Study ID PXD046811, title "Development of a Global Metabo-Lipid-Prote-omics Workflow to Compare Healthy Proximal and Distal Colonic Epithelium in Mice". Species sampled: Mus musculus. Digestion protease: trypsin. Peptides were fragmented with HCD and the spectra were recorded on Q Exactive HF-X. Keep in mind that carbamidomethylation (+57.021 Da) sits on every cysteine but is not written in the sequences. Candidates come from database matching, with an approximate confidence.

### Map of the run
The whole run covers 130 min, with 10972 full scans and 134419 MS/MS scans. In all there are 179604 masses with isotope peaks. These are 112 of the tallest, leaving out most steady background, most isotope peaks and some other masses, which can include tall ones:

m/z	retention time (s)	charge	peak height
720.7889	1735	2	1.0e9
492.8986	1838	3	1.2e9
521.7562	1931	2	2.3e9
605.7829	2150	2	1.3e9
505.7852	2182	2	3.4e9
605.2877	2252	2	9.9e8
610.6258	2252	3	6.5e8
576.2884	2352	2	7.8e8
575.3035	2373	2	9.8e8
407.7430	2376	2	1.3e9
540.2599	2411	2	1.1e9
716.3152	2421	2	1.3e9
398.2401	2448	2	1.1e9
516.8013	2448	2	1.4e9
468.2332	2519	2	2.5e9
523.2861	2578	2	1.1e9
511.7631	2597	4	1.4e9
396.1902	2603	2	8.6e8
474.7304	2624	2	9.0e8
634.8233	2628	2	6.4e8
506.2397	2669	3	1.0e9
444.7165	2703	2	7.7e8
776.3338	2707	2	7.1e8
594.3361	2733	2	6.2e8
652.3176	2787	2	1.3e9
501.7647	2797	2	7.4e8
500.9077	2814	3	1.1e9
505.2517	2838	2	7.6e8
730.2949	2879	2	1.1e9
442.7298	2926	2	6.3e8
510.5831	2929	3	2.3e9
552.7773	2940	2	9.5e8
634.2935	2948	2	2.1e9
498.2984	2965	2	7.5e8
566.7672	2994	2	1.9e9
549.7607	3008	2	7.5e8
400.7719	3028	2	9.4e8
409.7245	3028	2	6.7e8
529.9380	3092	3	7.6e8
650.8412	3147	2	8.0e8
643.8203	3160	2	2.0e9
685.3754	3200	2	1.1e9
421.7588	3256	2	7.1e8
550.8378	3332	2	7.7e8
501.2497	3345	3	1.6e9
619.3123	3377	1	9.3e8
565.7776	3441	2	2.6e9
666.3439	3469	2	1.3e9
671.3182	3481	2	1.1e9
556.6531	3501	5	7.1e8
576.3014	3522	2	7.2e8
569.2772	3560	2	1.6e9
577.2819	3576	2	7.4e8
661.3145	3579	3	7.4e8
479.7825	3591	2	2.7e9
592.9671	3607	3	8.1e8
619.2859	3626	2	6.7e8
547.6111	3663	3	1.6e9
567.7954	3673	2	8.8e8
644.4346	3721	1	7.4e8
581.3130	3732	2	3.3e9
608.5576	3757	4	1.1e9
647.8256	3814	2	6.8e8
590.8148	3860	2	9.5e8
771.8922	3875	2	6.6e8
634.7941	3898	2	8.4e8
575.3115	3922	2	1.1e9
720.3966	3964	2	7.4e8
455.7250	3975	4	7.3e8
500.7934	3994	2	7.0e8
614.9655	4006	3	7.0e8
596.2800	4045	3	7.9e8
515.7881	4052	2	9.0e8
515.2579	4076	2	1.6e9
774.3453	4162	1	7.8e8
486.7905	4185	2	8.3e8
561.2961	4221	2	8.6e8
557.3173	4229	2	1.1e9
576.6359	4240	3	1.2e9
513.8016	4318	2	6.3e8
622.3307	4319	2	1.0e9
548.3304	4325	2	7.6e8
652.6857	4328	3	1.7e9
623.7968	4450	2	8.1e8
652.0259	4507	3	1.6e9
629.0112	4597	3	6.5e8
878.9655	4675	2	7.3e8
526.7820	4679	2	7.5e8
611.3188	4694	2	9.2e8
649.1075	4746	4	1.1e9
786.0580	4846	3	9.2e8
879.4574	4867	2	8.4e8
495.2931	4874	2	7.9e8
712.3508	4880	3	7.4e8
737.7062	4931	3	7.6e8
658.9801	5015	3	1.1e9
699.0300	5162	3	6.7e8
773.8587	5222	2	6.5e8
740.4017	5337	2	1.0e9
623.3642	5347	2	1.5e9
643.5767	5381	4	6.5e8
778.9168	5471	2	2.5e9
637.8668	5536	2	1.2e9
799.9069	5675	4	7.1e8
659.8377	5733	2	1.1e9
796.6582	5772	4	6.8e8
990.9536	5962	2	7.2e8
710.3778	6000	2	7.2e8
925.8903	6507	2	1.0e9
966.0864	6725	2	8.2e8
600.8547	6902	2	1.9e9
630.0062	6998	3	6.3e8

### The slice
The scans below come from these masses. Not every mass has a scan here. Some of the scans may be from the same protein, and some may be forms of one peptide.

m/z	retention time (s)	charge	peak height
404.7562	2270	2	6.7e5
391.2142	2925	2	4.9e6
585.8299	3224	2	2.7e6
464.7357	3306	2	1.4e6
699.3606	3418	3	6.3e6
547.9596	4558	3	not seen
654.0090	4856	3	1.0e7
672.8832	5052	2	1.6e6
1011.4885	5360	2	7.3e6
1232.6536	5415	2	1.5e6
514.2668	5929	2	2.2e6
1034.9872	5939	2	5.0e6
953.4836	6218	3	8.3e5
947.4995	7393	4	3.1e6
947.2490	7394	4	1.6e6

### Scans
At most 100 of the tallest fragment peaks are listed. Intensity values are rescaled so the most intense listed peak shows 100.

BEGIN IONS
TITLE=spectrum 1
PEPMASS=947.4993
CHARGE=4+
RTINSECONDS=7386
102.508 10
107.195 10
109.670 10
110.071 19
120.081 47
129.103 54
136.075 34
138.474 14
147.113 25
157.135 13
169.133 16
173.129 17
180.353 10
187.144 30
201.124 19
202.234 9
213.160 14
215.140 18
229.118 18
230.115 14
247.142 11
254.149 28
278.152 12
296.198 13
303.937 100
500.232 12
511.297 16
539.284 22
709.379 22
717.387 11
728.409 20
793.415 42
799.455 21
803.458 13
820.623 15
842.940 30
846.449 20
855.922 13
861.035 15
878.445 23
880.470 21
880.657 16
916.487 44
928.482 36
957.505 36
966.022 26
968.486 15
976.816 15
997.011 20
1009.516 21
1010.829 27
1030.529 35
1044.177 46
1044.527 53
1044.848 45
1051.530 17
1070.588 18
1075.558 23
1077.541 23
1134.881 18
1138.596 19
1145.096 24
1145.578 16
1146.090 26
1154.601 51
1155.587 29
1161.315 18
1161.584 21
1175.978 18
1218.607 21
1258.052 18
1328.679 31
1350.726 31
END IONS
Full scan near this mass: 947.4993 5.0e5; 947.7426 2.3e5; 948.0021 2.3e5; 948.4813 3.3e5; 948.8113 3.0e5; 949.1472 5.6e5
What it could be:
  IKVLDINDNEPVFTQEVFVGSIEELSAAHTLVMK via the M+1 peak (0.90)
From: Desmoglein-2 (Dsg2, O55111)
Fragment annotation:
- immonium H, 110.071
- immonium F, 120.081
- y1-H2O+, 129.103
- y1+, 147.113
- y2+, 278.152
- y6+, 728.409
- y15++, 793.415
- y7+, 799.455
- y16++, 842.940
- y17++, 916.487
- b16++, 928.482
- y9+, 957.505
- y18++, 966.022
- y19++, 1030.529
- b18++, 1051.530
- y10+, 1070.588
- y21++, 1145.096
- b10+, 1154.601
- y22++, 1218.607
- y12+, 1328.679
- b12+, 1350.726

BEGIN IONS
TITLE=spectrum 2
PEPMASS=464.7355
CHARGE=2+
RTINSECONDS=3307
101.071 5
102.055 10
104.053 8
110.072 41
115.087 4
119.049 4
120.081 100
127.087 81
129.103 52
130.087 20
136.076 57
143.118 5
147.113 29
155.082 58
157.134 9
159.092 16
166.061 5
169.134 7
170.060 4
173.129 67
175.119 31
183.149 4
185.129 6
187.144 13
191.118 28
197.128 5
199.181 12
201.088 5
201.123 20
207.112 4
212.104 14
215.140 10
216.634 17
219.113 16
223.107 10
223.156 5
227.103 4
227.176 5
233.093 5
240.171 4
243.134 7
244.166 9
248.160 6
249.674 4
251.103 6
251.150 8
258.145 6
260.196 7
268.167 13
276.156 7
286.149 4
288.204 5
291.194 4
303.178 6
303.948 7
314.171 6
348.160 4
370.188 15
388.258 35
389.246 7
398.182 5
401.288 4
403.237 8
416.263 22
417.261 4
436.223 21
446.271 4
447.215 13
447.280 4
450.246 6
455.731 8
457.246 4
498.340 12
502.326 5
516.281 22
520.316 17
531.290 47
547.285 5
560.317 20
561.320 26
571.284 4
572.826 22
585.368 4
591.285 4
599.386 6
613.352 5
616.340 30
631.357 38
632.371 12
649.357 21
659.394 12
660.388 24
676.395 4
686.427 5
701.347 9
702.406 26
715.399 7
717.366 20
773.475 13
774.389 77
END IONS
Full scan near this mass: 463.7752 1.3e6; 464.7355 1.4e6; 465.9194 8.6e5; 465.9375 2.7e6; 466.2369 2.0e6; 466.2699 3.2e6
What it could be:
  GPGWDLQR (0.99)
From: Spliceosome associated factor 3, U4/U6 recycling protein (Sart3, Q9JLI8)
Fragment annotation:
- immonium Q, 101.071
- a2+, 127.087
- b2+, 155.082
- immonium W, 159.092
- y1+, 175.119
- b3+, 212.104
- y2-NH3+, 286.149
- y2+, 303.178
- a4+, 370.188
- b4+, 398.182
- y3+, 416.263
- y7++, 436.223
- precursor-H2O++, 455.731
- y4+, 531.290
- y5+, 717.366
- y6+, 774.389

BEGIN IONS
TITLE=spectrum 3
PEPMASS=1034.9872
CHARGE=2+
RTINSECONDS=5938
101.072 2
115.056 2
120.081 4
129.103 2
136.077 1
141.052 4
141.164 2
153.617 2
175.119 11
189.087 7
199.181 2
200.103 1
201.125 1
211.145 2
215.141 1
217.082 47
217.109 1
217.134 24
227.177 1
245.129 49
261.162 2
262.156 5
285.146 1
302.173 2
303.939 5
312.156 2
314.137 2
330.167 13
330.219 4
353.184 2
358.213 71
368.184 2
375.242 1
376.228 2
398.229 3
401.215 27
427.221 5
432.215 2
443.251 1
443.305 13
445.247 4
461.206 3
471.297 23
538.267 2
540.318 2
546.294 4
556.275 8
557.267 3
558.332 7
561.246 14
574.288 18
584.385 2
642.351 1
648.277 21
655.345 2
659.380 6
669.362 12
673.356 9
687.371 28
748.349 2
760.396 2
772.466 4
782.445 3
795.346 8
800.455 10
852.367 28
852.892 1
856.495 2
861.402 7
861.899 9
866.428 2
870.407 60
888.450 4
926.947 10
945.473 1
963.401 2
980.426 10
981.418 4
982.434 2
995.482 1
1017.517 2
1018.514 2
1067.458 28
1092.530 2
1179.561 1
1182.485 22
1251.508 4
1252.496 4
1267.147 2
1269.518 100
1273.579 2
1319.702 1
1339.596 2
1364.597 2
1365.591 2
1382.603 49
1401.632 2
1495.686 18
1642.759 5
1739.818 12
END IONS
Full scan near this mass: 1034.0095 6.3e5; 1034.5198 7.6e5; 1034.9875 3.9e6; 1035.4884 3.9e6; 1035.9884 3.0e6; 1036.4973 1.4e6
What it could be:
  SEIPFLISDSQGFSCPER (0.99)
From: Desmoglein-2 (Dsg2, O55111)
Fragment annotation:
- immonium Q, 101.072
- immonium F, 120.081
- y1+, 175.119
- a2+, 189.087
- internal LI-CO, 199.181
- internal IS, 201.125
- internal IP, 211.145
- b2+, 217.082
- internal PF-CO, 217.134
- internal LI, 227.177
- internal PF, 245.129
- internal FL, 261.162
- a3+, 302.173
- b3-H2O+, 312.156
- b3+, 330.167
- internal IPF, 358.213
- y3+, 401.215
- b4+, 427.221
- internal IPFL, 471.297
- a5+, 546.294
- b5-H2O+, 556.275
- internal PFLIS, 558.332
- y4+, 561.246
- b5+, 574.288
- y5+, 648.277
- a6+, 659.380
- b6-H2O+, 669.362
- internal PFLISD, 673.356
- b6+, 687.371
- y13++, 748.349
- a7+, 772.466
- b7-H2O+, 782.445
- y6+, 795.346
- b7+, 800.455
- y7+, 852.367
- y15-H2O++, 861.402
- y15-NH3++, 861.899
- y15++, 870.407
- y16++, 926.947
- y8-NH3+, 963.401
- y8+, 980.426
- y9+, 1067.458
- y10+, 1182.485
- y11-H2O+, 1251.508
- y11-NH3+, 1252.496
- y11+, 1269.518
- y12-H2O+, 1364.597
- y12-H2O+ iso1, 1365.591
- y12+, 1382.603
- y13+, 1495.686
- y14+, 1642.759
- y15+, 1739.818

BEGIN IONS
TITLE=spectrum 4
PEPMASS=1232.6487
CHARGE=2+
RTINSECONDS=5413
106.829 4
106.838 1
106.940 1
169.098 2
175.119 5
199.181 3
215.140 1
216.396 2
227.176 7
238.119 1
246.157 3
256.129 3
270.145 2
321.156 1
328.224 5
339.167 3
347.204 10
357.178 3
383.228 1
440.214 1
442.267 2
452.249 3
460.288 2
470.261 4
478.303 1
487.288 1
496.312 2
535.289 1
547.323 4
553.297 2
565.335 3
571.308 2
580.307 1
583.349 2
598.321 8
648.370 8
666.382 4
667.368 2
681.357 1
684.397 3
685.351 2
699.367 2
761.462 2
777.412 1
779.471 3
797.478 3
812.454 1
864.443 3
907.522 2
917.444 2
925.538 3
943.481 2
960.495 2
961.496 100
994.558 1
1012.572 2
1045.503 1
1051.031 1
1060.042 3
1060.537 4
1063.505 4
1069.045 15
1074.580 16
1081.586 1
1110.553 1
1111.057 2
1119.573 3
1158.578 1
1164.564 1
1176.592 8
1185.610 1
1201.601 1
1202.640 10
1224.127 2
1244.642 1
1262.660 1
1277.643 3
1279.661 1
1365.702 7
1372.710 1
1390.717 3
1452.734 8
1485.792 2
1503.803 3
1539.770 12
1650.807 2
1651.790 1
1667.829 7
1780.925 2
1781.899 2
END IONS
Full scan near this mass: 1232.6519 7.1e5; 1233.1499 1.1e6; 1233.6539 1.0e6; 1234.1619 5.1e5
What it could be:
  ILTPASTLQSSYQIPSETSITAR (0.99)
From: Desmoglein-2 (Dsg2, O55111)
Fragment annotation:
- internal PA, 169.098
- y1+, 175.119
- a2+, 199.181
- internal LT, 215.140
- b2+, 227.176
- internal PAS-H2O, 238.119
- y2+, 246.157
- internal PAS, 256.129
- internal TPA, 270.145
- b3+, 328.224
- y3+, 347.204
- internal TPAS, 357.178
- internal LTPA, 383.228
- y4+, 460.288
- internal PASTL, 470.261
- b5-H2O+, 478.303
- b5+, 496.312
- y5+, 547.323
- b6-H2O+, 565.335
- b6+, 583.349
- internal PASTLQ, 598.321
- y6+, 648.370
- b7-H2O+, 666.382
- b7+, 684.397
- y7+, 777.412
- b8-H2O+, 779.471
- b8+, 797.478
- y8+, 864.443
- b9-H2O+, 907.522
- b9+, 925.538
- y9-H2O+, 943.481
- y9+, 961.496
- b10-H2O+, 994.558
- b10+, 1012.572
- y20-H2O++, 1060.042
- y20-NH3++, 1060.537
- y20++, 1069.045
- y10+, 1074.580
- b11-H2O+, 1081.586
- y21-H2O++, 1110.553
- y21-NH3++, 1111.057
- y21++, 1119.573
- y11-NH3+, 1185.610
- y11+, 1202.640
- b12+, 1262.660
- y12+, 1365.702
- b13-H2O+, 1372.710
- b13+, 1390.717
- y13+, 1452.734
- b14-H2O+, 1485.792
- b14+, 1503.803
- y14+, 1539.770
- y15-NH3+, 1650.807
- y15+, 1667.829
- y16+, 1780.925

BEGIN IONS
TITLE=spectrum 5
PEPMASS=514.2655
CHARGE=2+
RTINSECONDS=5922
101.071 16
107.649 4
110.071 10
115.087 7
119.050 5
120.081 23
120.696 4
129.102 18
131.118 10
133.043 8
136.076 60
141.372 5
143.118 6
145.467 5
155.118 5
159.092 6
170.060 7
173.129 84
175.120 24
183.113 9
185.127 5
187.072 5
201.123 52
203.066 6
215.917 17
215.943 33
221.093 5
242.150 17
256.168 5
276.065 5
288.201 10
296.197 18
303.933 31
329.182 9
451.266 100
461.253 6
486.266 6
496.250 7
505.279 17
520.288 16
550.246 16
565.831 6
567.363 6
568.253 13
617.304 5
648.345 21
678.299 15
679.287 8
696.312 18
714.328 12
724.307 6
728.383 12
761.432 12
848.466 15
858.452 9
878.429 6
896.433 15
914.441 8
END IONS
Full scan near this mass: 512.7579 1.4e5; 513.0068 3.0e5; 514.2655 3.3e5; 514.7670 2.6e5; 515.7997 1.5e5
What it could be:
  ISYNDFLR (0.50)
From: EF-hand calcium-binding domain-containing protein 6 (Efcab6, Q6P1E8), if the peptide is right
Fragment annotation:
- immonium F, 120.081
- immonium Y, 136.076
- a2+, 173.129
- y1+, 175.120
- b2-H2O+, 183.113
- b2+, 201.123
- y2+, 288.201
- y7-H2O+, 896.433
- y7+, 914.441

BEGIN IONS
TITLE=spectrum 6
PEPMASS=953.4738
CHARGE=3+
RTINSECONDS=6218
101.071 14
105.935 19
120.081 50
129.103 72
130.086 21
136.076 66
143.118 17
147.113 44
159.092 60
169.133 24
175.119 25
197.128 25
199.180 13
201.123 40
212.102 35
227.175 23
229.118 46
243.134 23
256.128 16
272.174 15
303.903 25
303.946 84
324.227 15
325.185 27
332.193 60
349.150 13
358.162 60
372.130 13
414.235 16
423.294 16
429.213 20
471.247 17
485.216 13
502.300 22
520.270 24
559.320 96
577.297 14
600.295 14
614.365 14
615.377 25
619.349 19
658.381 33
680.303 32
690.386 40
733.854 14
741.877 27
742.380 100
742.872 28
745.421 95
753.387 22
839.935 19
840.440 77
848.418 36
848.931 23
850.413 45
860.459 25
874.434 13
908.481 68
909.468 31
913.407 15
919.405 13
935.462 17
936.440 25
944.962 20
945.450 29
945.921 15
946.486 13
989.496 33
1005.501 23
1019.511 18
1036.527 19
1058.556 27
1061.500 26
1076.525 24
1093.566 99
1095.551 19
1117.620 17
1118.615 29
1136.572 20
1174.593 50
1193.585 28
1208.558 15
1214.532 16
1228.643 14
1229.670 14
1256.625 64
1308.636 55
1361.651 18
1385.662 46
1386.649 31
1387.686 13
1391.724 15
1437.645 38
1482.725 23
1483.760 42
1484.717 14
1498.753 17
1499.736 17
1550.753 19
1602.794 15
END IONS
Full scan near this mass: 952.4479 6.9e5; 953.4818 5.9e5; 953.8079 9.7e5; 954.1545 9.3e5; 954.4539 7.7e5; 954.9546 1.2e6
What it could be:
  AVKDYICPNIWLEYGQYSVGGIGQK (0.90)
From: Spliceosome associated factor 3, U4/U6 recycling protein (Sart3, Q9JLI8)
Fragment annotation:
- immonium Q, 101.071
- y1-H2O+, 129.103
- y1-NH3+, 130.086
- immonium Y, 136.076
- a2+, 143.118
- y1+, 147.113
- immonium W, 159.092
- internal PNI, 325.185
- y3+, 332.193
- internal YGQ, 349.150
- b4+, 414.235
- internal WLE, 429.213
- internal ICPN, 485.216
- y5+, 502.300
- y6+, 559.320
- b5+, 577.297
- y7+, 658.381
- b6+, 690.386
- y8+, 745.421
- b7+, 850.413
- b14-H2O++, 874.434
- y9+, 908.481
- y10-NH3+, 1019.511
- y10+, 1036.527
- b9+, 1061.500
- y11-NH3+, 1076.525
- y11+, 1093.566
- b10+, 1174.593
- y12+, 1256.625
- y13+, 1385.662
- y14+, 1498.753
- b13+, 1602.794

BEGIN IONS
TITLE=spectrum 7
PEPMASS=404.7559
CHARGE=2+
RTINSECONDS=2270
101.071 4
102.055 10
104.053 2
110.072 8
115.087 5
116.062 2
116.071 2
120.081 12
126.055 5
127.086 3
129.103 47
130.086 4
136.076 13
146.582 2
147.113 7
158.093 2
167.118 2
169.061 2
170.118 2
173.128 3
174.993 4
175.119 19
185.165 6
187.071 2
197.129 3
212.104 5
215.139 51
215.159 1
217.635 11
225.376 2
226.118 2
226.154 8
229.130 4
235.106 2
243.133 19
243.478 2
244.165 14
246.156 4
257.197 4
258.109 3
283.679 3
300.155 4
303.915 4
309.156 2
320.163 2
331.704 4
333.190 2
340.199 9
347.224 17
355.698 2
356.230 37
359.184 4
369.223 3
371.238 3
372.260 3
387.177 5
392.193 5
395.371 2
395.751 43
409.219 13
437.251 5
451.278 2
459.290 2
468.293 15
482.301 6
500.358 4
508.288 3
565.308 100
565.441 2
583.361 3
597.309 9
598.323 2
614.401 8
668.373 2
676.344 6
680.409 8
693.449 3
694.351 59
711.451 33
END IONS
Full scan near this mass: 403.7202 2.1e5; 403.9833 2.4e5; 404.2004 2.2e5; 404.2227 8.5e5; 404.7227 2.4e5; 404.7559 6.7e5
What it could be: unassigned
Seems to contain ions of: IEGVYAR/2 at m/z 404.22, with y1+ 175.119, b2+ 243.133, y2+ 246.156, b3+ 300.155, y3+ 409.219, y4+ 508.288, y5+ 565.308, y6+ 694.351

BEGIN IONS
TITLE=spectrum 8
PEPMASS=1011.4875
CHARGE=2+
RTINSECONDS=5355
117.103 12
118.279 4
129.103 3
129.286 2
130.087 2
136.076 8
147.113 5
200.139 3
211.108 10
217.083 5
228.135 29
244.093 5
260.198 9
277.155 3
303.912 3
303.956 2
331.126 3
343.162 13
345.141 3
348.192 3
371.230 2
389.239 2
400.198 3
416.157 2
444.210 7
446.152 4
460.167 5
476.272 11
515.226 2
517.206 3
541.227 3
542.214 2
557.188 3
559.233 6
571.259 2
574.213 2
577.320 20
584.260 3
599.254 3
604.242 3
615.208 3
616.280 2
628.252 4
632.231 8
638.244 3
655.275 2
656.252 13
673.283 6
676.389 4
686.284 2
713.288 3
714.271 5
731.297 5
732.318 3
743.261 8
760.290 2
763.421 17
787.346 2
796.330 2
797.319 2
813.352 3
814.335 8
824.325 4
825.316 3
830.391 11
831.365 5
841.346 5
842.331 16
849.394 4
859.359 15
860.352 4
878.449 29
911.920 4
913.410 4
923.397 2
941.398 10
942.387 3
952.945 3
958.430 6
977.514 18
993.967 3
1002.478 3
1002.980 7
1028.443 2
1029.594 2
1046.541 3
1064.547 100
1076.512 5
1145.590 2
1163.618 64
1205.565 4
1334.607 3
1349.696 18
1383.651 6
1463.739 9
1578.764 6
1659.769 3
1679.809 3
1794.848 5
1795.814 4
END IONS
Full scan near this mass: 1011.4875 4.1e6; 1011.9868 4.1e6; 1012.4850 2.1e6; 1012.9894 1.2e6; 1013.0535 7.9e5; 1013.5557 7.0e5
What it could be:
  VQDTDNWVSVDSVTSEIK (0.99)
From: Desmoglein-2 (Dsg2, O55111)
Fragment annotation:
- y1-H2O+, 129.103
- y1-NH3+, 130.087
- y1+, 147.113
- a2+, 200.139
- b2-NH3+, 211.108
- internal DT, 217.083
- b2+, 228.135
- internal QD, 244.093
- y2+, 260.198
- internal TDN, 331.126
- b3+, 343.162
- internal QDT, 345.141
- y3-H2O+, 371.230
- y3+, 389.239
- internal NWV, 400.198
- internal DNW, 416.157
- b4+, 444.210
- internal DTDN, 446.152
- internal QDTD, 460.167
- y4+, 476.272
- internal DNWV, 515.226
- internal TDNW, 517.206
- b5-H2O+, 541.227
- b5-NH3+, 542.214
- b5+, 559.233
- y5+, 577.320
- b6-H2O+, 655.275
- b6-NH3+, 656.252
- b6+, 673.283
- y6+, 676.389
- y7+, 763.421
- a7+, 831.365
- b7-H2O+, 841.346
- b7-NH3+, 842.331
- b7+, 859.359
- y8+, 878.449
- b8-NH3+, 941.398
- y17-H2O++, 952.945
- b8+, 958.430
- y9+, 977.514
- precursor-H2O++, 1002.478
- precursor-NH3++, 1002.980
- b9-NH3+, 1028.443
- y10-H2O+, 1046.541
- y10+, 1064.547
- y11+, 1163.618
- y12+, 1349.696
- y13+, 1463.739
- y14+, 1578.764
- y15+, 1679.809
- y16+, 1794.848
Another precursor seems to contribute: ISYPDLEEVQTLDDTER/2 at m/z 1011.98, with y7+ 849.394, y10+ 1205.565, y11+ 1334.607, y14+ 1659.769

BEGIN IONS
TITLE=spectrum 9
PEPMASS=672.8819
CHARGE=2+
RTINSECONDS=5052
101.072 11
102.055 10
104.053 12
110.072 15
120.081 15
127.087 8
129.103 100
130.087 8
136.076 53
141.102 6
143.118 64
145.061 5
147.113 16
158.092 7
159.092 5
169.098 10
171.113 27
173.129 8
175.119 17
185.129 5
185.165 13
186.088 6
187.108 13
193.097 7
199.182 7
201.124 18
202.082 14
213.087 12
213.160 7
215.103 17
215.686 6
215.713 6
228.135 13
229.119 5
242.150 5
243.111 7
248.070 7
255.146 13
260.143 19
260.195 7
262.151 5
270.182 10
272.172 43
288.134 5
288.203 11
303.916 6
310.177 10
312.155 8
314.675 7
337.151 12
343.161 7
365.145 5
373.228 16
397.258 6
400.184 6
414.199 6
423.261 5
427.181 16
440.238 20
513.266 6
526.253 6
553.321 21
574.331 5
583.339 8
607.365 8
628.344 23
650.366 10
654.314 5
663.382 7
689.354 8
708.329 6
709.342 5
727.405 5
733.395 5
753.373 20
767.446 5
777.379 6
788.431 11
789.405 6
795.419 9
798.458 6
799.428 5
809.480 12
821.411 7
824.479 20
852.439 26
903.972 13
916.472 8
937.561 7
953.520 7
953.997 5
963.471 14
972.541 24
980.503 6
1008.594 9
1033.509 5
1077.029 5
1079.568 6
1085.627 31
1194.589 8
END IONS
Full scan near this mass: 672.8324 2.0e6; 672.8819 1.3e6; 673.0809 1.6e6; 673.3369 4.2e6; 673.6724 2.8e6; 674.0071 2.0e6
What it could be:
  MKLYSLSVLYK (0.99)
From: Synaptobrevin homolog YKT6 (Ykt6, Q9CQW1)
Fragment annotation:
- immonium M, 104.053
- y1-H2O+, 129.103
- y1-NH3+, 130.087
- immonium Y, 136.076
- y1+, 147.113
- b2+, 260.143
- y2+, 310.177
- b3+, 373.228
- y3+, 423.261
- y10++, 607.365
- y7+, 809.480
- y8+, 972.541
- y9+, 1085.627
Another precursor seems to contribute: VDINAPDVDVQGPDWHLK/3 at m/z 673.34, with b2+ 215.103, y3+ 397.258, b5+ 513.266, y4+ 583.339, y6+ 795.419, y7+ 852.439, y8+ 980.503, y9+ 1079.568, y10+ 1194.589

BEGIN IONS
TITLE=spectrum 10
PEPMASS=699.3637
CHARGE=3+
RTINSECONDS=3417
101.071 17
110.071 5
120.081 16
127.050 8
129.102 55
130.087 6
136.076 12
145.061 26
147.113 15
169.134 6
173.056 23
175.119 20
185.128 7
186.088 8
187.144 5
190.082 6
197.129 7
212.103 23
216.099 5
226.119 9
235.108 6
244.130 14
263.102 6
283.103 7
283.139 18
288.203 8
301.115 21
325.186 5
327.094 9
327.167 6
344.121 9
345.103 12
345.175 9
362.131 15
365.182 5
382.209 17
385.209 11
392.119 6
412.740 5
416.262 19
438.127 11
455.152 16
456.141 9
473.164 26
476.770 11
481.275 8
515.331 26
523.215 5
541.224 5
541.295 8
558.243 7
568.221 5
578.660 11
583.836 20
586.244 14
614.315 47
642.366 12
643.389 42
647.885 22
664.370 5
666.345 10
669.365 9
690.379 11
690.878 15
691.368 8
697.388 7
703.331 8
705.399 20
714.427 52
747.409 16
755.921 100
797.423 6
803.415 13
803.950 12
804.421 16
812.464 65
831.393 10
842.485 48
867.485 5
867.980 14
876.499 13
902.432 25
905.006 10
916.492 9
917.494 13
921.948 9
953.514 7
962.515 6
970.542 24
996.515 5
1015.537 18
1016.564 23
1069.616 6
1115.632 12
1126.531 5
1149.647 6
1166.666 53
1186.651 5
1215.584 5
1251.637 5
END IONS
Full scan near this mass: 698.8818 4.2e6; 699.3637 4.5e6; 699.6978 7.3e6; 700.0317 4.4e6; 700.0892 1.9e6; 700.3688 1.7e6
What it could be:
  DGN(deam)GQITDKPVQQAQVQIR (0.98)
From: Desmoglein-2 (Dsg2, O55111)
Fragment annotation:
- immonium Q, 101.071
- a2+, 145.061
- internal PV-CO, 169.134
- b2+, 173.056
- y1+, 175.119
- internal GQ, 186.088
- internal PV, 197.129
- internal DK, 244.130
- y2+, 288.203
- internal N(deam)GQ, 301.115
- internal PVQ, 325.186
- b4-H2O+, 327.094
- internal TDK-H2O, 327.167
- b4+, 345.103
- internal TDK, 345.175
- y3+, 416.262
- b5-H2O+, 455.152
- b5-NH3+, 456.141
- b5+, 473.164
- y4+, 515.331
- y10++, 583.836
- b6+, 586.244
- y5+, 643.389
- y11++, 647.885
- y12++, 705.399
- y6+, 714.427
- y13-NH3++, 747.409
- y13++, 755.921
- y14-NH3++, 803.950
- y14++, 812.464
- y7+, 842.485
- y15-H2O++, 867.485
- y15-NH3++, 867.980
- y15++, 876.499
- y16++, 905.006
- y8-NH3+, 953.514
- y17++, 962.515
- y8+, 970.542
- y9+, 1069.616
- b11+, 1126.531
- y10-NH3+, 1149.647
- y10+, 1166.666

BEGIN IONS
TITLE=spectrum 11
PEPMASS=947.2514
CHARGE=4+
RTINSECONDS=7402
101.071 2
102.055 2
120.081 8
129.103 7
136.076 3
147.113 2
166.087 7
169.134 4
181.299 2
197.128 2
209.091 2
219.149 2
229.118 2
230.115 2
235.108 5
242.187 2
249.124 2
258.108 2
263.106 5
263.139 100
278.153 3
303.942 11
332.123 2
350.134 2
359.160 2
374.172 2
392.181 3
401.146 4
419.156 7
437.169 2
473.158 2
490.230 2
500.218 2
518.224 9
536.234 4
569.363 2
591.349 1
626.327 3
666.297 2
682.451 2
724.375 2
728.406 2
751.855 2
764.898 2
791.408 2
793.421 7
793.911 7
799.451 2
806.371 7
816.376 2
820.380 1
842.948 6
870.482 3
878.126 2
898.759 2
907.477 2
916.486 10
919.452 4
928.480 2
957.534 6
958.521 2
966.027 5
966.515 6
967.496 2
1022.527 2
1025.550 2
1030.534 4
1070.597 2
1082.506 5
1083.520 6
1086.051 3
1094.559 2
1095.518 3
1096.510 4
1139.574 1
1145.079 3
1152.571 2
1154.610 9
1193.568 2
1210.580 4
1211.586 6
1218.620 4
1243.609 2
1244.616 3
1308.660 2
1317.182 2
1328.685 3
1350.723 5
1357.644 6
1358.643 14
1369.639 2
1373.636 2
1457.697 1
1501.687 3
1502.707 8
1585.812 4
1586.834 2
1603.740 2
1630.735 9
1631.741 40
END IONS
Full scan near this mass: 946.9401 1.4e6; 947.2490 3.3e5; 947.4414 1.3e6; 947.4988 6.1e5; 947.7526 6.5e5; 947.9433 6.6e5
What it could be:
  IKVLDINDNEPVFTQEVFVGSIEELSAAHTLVMK (0.99)
From: Desmoglein-2 (Dsg2, O55111)
Fragment annotation:
- immonium Q, 101.071
- immonium E, 102.055
- immonium F, 120.081
- y1-H2O+, 129.103
- y1+, 147.113
- internal SAA, 230.115
- b2+, 242.187
- y2+, 278.153
- b5+, 569.363
- y5+, 591.349
- b11++, 626.327
- b6+, 682.451
- y6+, 728.406
- y14++, 764.898
- b14-NH3++, 791.408
- y15++, 793.421
- y7+, 799.451
- y16++, 842.948
- y8+, 870.482
- y24+++, 878.126
- y17-H2O++, 907.477
- y17++, 916.486
- b16-H2O++, 919.452
- b16++, 928.480
- y9+, 957.534
- y18++, 966.027
- b9+, 1025.550
- y19++, 1030.534
- y10+, 1070.597
- y20-NH3++, 1086.051
- y20++, 1094.559
- y21++, 1145.079
- b10+, 1154.610
- y22++, 1218.620
- y12+, 1328.685
- b12+, 1350.723
- y15+, 1585.812
Another precursor seems to contribute: DFSSVFQYLREEEPF/2 at m/z 946.94, with y1+ 166.087, y2+ 263.139, b3+ 350.134, y3+ 392.181, b4+ 437.169, b5+ 536.234, y6+ 806.371, y8+ 1082.506, b10+ 1243.609, y10+ 1357.644, b12+ 1501.687, b13+ 1630.735

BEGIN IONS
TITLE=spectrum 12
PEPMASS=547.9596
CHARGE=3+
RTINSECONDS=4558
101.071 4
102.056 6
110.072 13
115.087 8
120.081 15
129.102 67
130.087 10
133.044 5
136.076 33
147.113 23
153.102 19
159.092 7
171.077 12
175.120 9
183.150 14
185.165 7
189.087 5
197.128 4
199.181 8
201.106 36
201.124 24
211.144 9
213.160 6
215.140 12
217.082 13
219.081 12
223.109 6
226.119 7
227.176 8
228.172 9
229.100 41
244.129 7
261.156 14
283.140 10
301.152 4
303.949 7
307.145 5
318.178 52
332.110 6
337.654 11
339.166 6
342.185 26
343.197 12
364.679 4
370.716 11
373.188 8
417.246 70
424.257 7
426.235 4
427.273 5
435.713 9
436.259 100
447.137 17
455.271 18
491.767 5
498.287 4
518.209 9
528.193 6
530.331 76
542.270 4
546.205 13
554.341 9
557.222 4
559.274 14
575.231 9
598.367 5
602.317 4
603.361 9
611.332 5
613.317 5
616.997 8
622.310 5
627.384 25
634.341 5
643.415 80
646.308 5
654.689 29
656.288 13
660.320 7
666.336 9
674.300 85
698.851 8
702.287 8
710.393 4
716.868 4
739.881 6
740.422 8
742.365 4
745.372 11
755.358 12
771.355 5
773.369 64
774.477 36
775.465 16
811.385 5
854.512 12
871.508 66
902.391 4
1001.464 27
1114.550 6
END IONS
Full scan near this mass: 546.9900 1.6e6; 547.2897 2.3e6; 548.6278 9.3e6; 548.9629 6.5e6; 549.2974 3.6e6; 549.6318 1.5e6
What it could be: unknown

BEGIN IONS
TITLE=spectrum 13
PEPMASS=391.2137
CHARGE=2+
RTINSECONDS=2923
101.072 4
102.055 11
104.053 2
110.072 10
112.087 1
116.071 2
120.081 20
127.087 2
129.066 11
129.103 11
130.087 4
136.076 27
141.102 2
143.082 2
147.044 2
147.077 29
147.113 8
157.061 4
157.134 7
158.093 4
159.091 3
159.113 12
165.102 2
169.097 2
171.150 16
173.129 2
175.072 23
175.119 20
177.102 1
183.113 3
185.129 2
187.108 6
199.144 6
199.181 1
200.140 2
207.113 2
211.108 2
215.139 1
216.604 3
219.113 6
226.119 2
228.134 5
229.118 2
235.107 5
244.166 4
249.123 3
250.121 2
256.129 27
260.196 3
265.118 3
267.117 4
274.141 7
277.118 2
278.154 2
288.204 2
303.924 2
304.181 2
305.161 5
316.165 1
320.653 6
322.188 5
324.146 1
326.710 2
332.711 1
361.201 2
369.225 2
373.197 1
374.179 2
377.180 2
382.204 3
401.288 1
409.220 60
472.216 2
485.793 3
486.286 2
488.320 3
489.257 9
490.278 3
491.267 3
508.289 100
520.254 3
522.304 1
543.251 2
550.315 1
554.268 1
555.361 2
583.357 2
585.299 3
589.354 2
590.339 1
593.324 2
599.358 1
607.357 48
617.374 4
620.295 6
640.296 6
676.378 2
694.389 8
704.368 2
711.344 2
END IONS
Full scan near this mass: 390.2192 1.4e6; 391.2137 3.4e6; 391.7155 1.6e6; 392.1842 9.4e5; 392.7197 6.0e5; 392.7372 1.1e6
What it could be:
  SSVVSFR (0.99)
From: Desmoglein-2 (Dsg2, O55111)
Fragment annotation:
- immonium R-NH3, 112.087
- immonium F, 120.081
- a2+, 147.077
- b2-H2O+, 157.061
- y1-NH3+, 158.093
- internal SV-CO, 159.113
- internal SV-H2O, 169.097
- internal VV-CO, 171.150
- b2+, 175.072
- y1+, 175.119
- internal SV, 187.108
- internal VV, 199.144
- internal SF-CO, 207.113
- internal SF, 235.107
- b3-H2O+, 256.129
- b3+, 274.141
- y5++, 304.181
- y2-NH3+, 305.161
- y2+, 322.188
- y3+, 409.220
- y4-H2O+, 490.278
- y4-NH3+, 491.267
- y4+, 508.289
- y5+, 607.357
- y6-H2O+, 676.378
- y6+, 694.389

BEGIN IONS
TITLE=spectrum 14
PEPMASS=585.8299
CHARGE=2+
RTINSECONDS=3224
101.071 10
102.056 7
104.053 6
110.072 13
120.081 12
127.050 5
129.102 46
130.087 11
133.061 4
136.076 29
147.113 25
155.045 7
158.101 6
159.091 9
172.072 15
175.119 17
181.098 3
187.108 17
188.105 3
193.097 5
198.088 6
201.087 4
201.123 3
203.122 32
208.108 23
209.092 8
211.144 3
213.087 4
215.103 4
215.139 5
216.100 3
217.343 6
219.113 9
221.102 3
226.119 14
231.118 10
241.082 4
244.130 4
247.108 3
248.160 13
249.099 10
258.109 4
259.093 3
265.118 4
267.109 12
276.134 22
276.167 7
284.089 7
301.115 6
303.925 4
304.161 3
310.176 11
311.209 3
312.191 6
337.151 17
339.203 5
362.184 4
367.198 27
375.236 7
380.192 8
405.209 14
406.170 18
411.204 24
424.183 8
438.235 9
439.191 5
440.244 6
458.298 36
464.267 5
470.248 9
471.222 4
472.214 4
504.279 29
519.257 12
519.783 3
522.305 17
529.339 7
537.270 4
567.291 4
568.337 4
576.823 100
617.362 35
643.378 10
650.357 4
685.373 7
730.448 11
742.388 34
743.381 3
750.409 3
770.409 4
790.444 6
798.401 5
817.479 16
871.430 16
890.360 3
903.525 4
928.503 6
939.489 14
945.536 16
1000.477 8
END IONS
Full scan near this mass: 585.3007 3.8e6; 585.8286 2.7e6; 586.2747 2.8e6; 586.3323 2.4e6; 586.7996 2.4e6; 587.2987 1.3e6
What it could be:
  QPQSLIVTER (0.99)
From: Desmoglein-2 (Dsg2, O55111)
Fragment annotation:
- a1+, 101.071
- immonium E, 102.056
- y1+, 175.119
- b2-H2O+, 208.108
- b2-NH3+, 209.092
- b2+, 226.119
- y2+, 304.161
- b3-NH3+, 337.151
- y3+, 405.209
- b4-NH3+, 424.183
- y8-H2O++, 464.267
- y4+, 504.279
- b5-NH3+, 537.270
- precursor-H2O++, 576.823
- y5+, 617.362
- b6-NH3+, 650.357
- y6+, 730.448
- y7+, 817.479
- y8-NH3+, 928.503
- y8+, 945.536
Another precursor seems to contribute: GNEEGYFVTR/2 at m/z 586.27, with b2+ 172.072, y2+ 276.167, b3+ 301.115, y3+ 375.236, y4+ 522.305, y5+ 685.373, y6+ 742.388, y7+ 871.430, y8+ 1000.477

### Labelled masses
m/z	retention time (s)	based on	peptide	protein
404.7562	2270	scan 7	unknown	-
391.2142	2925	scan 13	SSVVSFR	Dsg2
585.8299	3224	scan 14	QPQSLIVTER	Dsg2
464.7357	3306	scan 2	GPGWDLQR	Sart3
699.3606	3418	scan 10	DGN(deam)GQITDKPVQQAQVQIR	Dsg2
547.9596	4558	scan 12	unknown	-
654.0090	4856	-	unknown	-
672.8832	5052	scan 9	MKLYSLSVLYK	Ykt6
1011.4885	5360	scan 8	VQDTDNWVSVDSVTSEIK	Dsg2
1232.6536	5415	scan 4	ILTPASTLQSSYQIPSETSITAR	Dsg2
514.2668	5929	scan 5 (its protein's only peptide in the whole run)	ISYNDFLR (uncertain)	Efcab6, if the peptide is right (rests on one peptide)
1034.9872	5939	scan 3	SEIPFLISDSQGFSCPER	Dsg2
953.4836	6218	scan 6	AVKDYICPNIWLEYGQYSVGGIGQK	Sart3
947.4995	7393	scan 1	IKVLDINDNEPVFTQEVFVGSIEELSAAHTLVMK via the M+1 peak	Dsg2
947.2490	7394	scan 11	IKVLDINDNEPVFTQEVFVGSIEELSAAHTLVMK	Dsg2

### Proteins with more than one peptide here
- Scans 1, 3, 4, 8, 10, 11, 13 and 14: 7 peptides of Desmoglein-2 (Dsg2, O55111). These scans cover residues 152-185, 248-266, 395-401, 436-453, 571-588, 960-969 and 1054-1076 of its 1122 residues.
- Scans 2 and 6: 2 peptides of Spliceosome associated factor 3, U4/U6 recycling protein (Sart3, Q9JLI8). These scans cover residues 52-59 and 177-201 of its 962 residues.